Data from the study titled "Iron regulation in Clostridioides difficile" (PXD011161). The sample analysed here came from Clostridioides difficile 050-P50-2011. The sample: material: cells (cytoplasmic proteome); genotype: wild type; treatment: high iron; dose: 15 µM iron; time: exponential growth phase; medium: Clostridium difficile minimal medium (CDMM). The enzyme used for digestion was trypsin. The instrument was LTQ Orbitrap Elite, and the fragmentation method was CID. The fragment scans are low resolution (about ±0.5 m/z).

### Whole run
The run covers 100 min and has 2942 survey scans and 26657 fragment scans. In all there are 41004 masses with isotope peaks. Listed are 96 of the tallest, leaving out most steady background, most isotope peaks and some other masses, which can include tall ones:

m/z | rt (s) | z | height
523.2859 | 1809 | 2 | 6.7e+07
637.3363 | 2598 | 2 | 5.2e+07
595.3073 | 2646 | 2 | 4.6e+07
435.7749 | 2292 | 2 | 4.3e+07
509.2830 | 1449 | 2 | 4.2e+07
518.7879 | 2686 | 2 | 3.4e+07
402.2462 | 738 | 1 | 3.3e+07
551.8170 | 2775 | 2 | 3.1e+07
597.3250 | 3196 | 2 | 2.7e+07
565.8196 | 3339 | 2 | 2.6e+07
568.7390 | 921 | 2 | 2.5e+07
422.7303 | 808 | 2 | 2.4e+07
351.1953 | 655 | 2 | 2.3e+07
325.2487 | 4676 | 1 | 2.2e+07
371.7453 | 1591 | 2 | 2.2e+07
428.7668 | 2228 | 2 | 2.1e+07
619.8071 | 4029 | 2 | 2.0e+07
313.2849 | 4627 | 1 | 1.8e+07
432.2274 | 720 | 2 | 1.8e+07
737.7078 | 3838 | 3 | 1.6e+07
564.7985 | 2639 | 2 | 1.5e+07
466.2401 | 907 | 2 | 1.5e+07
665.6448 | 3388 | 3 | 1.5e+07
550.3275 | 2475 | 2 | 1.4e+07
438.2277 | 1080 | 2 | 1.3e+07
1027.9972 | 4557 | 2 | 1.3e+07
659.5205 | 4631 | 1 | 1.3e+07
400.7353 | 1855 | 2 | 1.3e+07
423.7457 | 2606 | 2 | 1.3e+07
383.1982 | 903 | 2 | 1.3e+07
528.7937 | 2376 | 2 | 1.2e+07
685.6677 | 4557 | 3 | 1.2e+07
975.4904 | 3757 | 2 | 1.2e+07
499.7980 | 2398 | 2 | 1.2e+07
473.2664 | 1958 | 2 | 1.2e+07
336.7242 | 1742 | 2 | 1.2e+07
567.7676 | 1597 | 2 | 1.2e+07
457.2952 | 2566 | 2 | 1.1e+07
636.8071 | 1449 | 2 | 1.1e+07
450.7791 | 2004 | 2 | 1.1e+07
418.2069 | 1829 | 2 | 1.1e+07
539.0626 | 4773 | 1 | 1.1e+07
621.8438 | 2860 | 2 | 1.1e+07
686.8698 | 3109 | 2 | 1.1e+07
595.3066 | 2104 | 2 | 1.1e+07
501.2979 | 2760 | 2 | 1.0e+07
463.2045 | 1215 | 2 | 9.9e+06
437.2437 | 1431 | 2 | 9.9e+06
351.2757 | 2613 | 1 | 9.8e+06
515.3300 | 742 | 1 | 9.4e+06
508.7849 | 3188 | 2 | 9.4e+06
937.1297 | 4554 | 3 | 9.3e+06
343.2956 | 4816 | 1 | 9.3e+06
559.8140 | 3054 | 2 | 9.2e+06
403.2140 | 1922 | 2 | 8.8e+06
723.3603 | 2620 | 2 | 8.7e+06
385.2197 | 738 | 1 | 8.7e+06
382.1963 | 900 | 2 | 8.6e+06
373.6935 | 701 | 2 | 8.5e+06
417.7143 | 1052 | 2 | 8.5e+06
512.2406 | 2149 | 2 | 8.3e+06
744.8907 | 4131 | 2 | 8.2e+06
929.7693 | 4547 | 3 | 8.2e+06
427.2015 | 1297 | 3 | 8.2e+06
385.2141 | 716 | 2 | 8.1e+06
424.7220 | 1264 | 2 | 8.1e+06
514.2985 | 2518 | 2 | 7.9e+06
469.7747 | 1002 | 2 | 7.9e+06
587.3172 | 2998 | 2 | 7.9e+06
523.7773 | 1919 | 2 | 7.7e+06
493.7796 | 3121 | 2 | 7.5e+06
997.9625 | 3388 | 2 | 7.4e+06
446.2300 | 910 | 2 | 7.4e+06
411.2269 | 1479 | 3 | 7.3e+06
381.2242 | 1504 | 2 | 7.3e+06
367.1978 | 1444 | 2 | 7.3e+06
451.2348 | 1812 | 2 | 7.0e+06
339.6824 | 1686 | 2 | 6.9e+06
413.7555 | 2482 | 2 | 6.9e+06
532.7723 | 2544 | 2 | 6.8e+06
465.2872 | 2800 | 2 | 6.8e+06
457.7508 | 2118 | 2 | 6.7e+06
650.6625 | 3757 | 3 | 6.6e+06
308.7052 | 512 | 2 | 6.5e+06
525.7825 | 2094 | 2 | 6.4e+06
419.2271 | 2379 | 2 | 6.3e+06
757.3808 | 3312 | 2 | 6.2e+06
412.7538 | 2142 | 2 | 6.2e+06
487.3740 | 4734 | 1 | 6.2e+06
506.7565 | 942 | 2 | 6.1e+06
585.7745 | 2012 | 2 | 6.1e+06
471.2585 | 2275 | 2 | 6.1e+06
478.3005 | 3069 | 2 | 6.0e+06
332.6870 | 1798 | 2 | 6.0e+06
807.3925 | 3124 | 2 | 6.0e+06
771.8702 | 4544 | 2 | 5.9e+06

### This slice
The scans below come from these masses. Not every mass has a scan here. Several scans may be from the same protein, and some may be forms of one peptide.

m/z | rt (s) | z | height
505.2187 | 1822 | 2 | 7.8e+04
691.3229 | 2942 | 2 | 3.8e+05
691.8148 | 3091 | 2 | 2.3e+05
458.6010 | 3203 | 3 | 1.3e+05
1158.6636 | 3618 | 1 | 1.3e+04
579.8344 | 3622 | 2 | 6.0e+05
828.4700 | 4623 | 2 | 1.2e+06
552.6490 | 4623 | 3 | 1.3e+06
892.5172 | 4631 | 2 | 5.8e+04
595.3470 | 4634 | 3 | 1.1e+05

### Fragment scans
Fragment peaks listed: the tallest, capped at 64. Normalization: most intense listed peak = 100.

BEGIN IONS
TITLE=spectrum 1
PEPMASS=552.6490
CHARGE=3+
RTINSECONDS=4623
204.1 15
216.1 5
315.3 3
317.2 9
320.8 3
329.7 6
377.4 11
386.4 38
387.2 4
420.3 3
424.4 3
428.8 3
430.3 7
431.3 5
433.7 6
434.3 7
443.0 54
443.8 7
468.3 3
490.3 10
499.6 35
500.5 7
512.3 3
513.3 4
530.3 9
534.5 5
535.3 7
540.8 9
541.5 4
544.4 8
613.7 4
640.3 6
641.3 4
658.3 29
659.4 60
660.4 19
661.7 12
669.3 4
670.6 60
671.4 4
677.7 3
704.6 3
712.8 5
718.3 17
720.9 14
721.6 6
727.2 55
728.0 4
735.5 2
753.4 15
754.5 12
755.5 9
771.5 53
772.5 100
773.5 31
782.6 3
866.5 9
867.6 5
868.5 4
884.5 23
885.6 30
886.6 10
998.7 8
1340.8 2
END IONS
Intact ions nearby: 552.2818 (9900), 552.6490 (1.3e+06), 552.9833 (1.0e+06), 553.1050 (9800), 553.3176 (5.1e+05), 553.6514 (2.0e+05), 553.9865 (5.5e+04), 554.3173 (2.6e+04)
Fragment matches:
y2 +GK	204.1
y3 +L	317.2
y4 +L	430.3
y5 +N	544.4
y6 +D	659.4
y7 +I	772.5
y8 +L	885.6
y9 +I	998.7
y12^2+ +QVQ	677.7
y13^2+ +S	720.9
b2 +NT	216.1
b4 +SQ	431.3
b5 +V	530.3
b6 +Q	658.3
b7^2+ +I	386.4
b8 +L	884.5
b8^2+	443.0
b9^2+ +I	499.6
b12^2+ +DNL	670.6
b13^2+ +L	727.2
b5-H2O	512.3
b5-NH3	513.3
b6-H2O	640.3
b7-H2O	753.4
b7-H2O^2+	377.4
b8-H2O	866.5
b9-H2O^2+	490.3
b12-H2O^2+	661.7
b13-H2O^2+ or b13-NH3^2+	718.3
b7 or y14^2+	771.5
y6 M+1	660.4
y7 M+1	773.5
b8-H2O M+1	867.6
y8 M+1	886.6
Proposed sequence: NTSQVQILIDNLLGK (99%)

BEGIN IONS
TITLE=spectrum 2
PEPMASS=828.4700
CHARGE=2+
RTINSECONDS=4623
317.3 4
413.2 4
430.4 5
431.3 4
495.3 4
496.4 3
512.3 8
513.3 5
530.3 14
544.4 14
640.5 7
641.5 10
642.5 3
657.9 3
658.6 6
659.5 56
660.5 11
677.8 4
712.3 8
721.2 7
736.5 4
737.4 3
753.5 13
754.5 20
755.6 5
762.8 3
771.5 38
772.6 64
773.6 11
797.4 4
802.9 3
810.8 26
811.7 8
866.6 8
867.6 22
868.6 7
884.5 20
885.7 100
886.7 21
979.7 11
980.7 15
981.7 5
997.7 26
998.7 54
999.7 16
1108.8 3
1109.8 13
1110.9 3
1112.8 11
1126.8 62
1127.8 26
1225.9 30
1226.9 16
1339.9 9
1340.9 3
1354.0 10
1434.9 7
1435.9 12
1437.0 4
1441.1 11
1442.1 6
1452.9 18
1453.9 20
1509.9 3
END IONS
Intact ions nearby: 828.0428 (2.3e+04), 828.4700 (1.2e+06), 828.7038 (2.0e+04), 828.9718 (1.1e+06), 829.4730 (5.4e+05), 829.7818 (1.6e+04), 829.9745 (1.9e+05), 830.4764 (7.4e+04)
The same neutral mass as scan 1, at another charge and at about the same time. The peaks in common include scan 1's y3, y4, y5, y6, y7, y8, y9 and y13^2+.
Fragment matches:
y3 +LGK	317.3
y4 +L	430.4
y5 +N	544.4
y6 +D	659.5
y7 +I	772.6
y8 +L	885.7
y9 +I	998.7
y10 +Q	1126.8
y11 +V	1225.9
y12 +Q	1354.0
y13 +S	1441.1
y13^2+	721.2
b5	530.3
b6 +Q	658.6
b7 +I	771.5
b8 +L	884.5
b9 +I	997.7
b10 +D	1112.8
b12 +NL	1339.9
b13 +L	1452.9
b14 +G	1509.9
y9-H2O	980.7
y10-H2O	1108.8
y10-NH3	1109.8
b4-H2O	413.2
b5-H2O	512.3
b6-H2O	640.5
b7-H2O	753.5
b8-H2O	866.6
b9-H2O	979.7
b13-H2O	1434.9
b13-NH3	1435.9
y6-H2O or b6-NH3	641.5
y7-H2O or b7-NH3	754.5
b8-NH3 or y8-H2O	867.6
y6 M+1	660.5
y7 M+1	773.6
y8 M+1	886.7
y9 M+1	999.7
y10-NH3 M+1	1110.9
y10 M+1	1127.8
y11 M+1	1226.9
b12 M+1	1340.9
b13-NH3 M+1	1437.0
y13 M+1	1442.1
b13 M+1	1453.9
Proposed sequence: NTSQVQILIDNLLGK (99%)

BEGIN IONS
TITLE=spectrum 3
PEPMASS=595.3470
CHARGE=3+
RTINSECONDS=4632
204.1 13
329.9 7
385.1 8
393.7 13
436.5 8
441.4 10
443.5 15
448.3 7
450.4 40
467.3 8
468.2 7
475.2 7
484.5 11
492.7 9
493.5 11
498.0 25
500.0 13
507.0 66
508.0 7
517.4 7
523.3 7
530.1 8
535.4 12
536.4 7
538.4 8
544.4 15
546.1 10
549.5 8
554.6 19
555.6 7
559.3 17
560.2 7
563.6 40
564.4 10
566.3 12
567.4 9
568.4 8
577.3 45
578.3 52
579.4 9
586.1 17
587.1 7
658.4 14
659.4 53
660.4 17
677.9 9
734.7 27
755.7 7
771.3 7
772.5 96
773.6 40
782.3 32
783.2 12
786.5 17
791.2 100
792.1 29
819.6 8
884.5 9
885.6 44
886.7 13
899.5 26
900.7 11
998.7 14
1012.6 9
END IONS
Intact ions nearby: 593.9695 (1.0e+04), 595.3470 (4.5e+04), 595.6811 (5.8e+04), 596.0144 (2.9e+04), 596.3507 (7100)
Relative to scan 2, the neutral mass is about 128.09 Da heavier. Shared peaks include scan 2's y5, y6, y7, y8 and y9. Moved by the same mass: scan 2's b5 to 658.4 (b6 here), b6 to 786.5 (b7 here), b7 to 899.5 (b8 here), b8 to 1012.6 (b9 here).
Fragment matches:
y2 +GK	204.1
y5 +NLL	544.4
y6 +D	659.4
y7 +I	772.5
y8 +L	885.6
y8^2+	443.5
y9 +I	998.7
y9^2+	500.0
b5	559.3
b6 +V	658.4
b6^2+	329.9
b7 +Q	786.5
b8 +I	899.5
b8^2+	450.4
b9 +L	1012.6
b9^2+	507.0
b10^2+ +I	563.6
b13^2+ +DNL	734.7
b14^2+ +L	791.2
b8-H2O^2+	441.4
b9-H2O^2+	498.0
b10-H2O^2+	554.6
b15^2+ or y15-H2O^2+	819.6
b5 M+1	560.2
y6 M+1	660.4
y7 M+1	773.6
y8 M+1	886.7
b8 M+1	900.7
Proposed sequence: KNTSQVQILIDNLLGK (99%)

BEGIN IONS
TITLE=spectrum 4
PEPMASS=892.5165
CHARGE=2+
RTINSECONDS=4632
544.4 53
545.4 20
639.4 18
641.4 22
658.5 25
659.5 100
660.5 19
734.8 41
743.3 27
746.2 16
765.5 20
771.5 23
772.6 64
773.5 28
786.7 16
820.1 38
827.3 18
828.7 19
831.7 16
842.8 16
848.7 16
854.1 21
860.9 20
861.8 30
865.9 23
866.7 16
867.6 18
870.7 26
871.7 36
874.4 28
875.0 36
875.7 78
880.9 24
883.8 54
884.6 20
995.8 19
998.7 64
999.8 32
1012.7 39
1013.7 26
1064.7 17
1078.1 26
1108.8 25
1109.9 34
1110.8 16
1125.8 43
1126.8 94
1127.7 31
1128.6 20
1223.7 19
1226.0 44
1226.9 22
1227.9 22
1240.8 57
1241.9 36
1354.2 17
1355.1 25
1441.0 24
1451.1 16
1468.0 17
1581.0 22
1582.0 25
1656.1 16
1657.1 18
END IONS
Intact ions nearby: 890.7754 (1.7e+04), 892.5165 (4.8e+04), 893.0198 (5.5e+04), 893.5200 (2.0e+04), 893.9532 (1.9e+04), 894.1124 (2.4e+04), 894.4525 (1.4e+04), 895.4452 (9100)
Same neutral mass as scan 3, in a different charge state and at about the same time. The peaks in common include scan 3's b6, b9, b13^2+, y5, y6, y7 and y9.
Fragment matches:
y5	544.4
y6 +D	659.5
y7 +I	772.6
y9 +IL	998.7
y10 +Q	1126.8
y11 +V	1226.0
y13 +SQ	1441.0
y14^2+ +T	771.5
y15 +N	1656.1
y15^2+	828.7
b6	658.5
b9 +QIL	1012.7
b10 +I	1125.8
b11 +D	1240.8
b13 +NL	1468.0
b13^2+	734.8
b14 +L	1581.0
b6-NH3	641.4
b10-NH3 or y10-H2O	1108.8
precursor-H2O^2+	883.8
y5 M+1	545.4
y6 M+1	660.5
y7 M+1	773.5
y9 M+1	999.8
b9 M+1	1013.7
y10 M+1	1127.7
y11 M+1	1226.9
b11 M+1	1241.9
b14 M+1	1582.0
y15 M+1	1657.1
Proposed sequence: KNTSQVQILIDNLLGK (99%)

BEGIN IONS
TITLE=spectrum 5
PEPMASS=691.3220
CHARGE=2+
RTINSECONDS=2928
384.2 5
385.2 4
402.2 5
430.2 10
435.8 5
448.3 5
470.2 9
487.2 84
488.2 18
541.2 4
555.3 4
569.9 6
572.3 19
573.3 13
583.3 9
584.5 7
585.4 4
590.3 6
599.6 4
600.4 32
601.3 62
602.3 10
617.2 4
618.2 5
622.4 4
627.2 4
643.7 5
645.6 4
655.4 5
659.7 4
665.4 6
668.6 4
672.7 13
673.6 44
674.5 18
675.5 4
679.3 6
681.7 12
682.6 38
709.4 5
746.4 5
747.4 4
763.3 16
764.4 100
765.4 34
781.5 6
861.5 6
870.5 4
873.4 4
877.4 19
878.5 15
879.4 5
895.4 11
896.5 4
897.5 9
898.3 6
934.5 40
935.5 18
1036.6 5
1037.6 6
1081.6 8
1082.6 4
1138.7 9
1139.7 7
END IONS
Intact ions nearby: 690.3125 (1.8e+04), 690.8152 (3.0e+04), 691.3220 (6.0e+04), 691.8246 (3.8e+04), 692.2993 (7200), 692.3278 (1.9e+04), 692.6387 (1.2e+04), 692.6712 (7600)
Fragment matches:
y4	487.2
y5 +N	601.3
y6 +Y	764.4
y8 +GI	934.5
y9 +F	1081.6
y10 +G	1138.7
y10^2+	569.9
b4	448.3
b6 +GI	618.2
b7 +Y	781.5
b8 +N	895.4
y4-NH3	470.2
y5-H2O	583.3
y6-H2O	746.4
b4-H2O	430.2
b6-H2O	600.4
b7-H2O	763.3
a6	590.3
y7 or b8-H2O	877.4
precursor-H2O^2+	682.6
y5 M+1	602.3
y6 M+1	765.4
b8 M+1	896.5
y8 M+1	935.5
y9 M+1	1082.6
y10 M+1	1139.7
Proposed sequence: ENGFGIYNPENK (99%)

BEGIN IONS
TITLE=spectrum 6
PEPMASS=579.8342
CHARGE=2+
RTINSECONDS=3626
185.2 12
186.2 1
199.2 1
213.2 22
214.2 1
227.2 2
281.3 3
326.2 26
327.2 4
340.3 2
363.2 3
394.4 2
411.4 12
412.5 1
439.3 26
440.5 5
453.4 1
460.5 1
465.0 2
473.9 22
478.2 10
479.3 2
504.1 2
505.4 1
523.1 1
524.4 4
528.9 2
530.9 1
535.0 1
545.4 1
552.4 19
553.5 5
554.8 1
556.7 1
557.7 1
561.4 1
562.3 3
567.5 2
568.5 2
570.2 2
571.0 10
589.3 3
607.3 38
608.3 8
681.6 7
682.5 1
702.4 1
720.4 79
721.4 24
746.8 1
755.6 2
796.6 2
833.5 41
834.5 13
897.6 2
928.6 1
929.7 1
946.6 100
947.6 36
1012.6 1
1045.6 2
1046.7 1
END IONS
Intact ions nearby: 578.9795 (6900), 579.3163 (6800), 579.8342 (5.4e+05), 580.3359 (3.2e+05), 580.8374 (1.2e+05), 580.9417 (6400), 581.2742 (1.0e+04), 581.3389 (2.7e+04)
Fragment matches:
y3 +TDK	363.2
y4 +D	478.2
y5 +E	607.3
y6 +I	720.4
y7 +L	833.5
y8 +L	946.6
y8^2+	473.9
b2 +LV	213.2
b3 +L	326.2
b4 +L	439.3
b5 +I	552.4
b6 +E	681.6
y5-H2O	589.3
a2	185.2
a4	411.4
a5	524.4
precursor-H2O^2+	571.0
b4 M+1	440.5
y4 M+1	479.3
b5 M+1	553.5
y5 M+1	608.3
b6 M+1	682.5
y6 M+1	721.4
y7 M+1	834.5
y8 M+1	947.6
Proposed sequence: LVLLIEDTDK (99%)

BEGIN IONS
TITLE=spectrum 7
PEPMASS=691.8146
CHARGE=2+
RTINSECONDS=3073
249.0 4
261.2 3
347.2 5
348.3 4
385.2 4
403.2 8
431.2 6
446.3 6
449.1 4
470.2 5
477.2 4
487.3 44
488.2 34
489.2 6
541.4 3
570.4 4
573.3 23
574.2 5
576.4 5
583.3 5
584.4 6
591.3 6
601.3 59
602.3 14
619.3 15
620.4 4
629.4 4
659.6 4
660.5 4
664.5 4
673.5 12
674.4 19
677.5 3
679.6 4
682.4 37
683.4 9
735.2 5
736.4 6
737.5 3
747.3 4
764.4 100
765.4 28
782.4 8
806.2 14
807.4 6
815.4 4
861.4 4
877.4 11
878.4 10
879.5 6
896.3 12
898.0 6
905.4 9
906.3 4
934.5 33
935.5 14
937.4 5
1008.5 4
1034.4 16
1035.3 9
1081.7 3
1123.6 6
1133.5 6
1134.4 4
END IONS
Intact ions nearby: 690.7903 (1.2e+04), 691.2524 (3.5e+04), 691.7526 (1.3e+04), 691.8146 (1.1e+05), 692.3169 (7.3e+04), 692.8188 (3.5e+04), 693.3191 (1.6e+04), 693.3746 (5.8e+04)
Against scan 5, the neutral mass is about 0.99 Da heavier. Shared peaks include that scan's y4, y5, y6, y8 and y9.
Fragment matches:
y2 +NK	261.2
y4 +PE	487.3
y5 +N	601.3
y6 +Y	764.4
y7 +I	877.4
y8 +G	934.5
y9 +F	1081.7
b4	449.1
b6 +GI	619.3
b7 +Y	782.4
b8 +N	896.3
y4-NH3	470.2
y5-H2O	583.3
y6-NH3	747.3
b4-H2O	431.2
a6	591.3
precursor-H2O^2+	682.4
b6 M+1	620.4
y6 M+1	765.4
y8 M+1	935.5
Proposed sequence: EN[+0.9840]GFGIYNPENK (95%)

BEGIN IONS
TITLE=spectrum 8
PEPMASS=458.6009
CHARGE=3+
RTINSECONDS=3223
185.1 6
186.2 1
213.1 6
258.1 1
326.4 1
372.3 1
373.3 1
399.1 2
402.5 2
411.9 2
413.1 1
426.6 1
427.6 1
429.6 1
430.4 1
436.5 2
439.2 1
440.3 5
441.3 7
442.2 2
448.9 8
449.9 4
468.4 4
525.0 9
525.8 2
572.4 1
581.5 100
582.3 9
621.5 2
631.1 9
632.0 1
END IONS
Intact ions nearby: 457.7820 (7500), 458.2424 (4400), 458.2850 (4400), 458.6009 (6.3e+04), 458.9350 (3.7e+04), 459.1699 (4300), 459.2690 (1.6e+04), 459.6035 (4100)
Fragment matches:
y8^2+	468.4
y9^2+ +L	525.0
y10^2+ +L	581.5
y11^2+ +V	631.1
b2 +LV	213.1
b8-H2O^2+	440.3
a2	185.1
Proposed sequence: LVLLIEDTDKSK (90%)

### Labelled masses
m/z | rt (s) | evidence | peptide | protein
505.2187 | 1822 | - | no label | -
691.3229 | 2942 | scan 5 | ENGFGIYNPENK | DUF4132 domain-containing protein (Q18D80)
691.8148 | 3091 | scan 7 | EN[+0.9840]GFGIYNPENK | DUF4132 domain-containing protein (Q18D80)
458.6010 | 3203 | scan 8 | LVLLIEDTDKSK | DUF4132 domain-containing protein (Q18D80)
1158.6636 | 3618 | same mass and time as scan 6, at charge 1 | LVLLIEDTDK | DUF4132 domain-containing protein (Q18D80)
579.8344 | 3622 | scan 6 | LVLLIEDTDK | DUF4132 domain-containing protein (Q18D80)
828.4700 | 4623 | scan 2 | NTSQVQILIDNLLGK | DUF4132 domain-containing protein (Q18D80)
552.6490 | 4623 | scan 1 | NTSQVQILIDNLLGK | DUF4132 domain-containing protein (Q18D80)
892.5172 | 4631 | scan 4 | KNTSQVQILIDNLLGK | DUF4132 domain-containing protein (Q18D80)
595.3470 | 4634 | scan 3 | KNTSQVQILIDNLLGK | DUF4132 domain-containing protein (Q18D80)

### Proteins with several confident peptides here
- Scans 1, 2, 3, 4, 5, 6, 7 and 8: 5 peptides of DUF4132 domain-containing protein (CD630_03400, Q18D80). These scans cover residues 602-629 and 637-648 of its 1685 residues.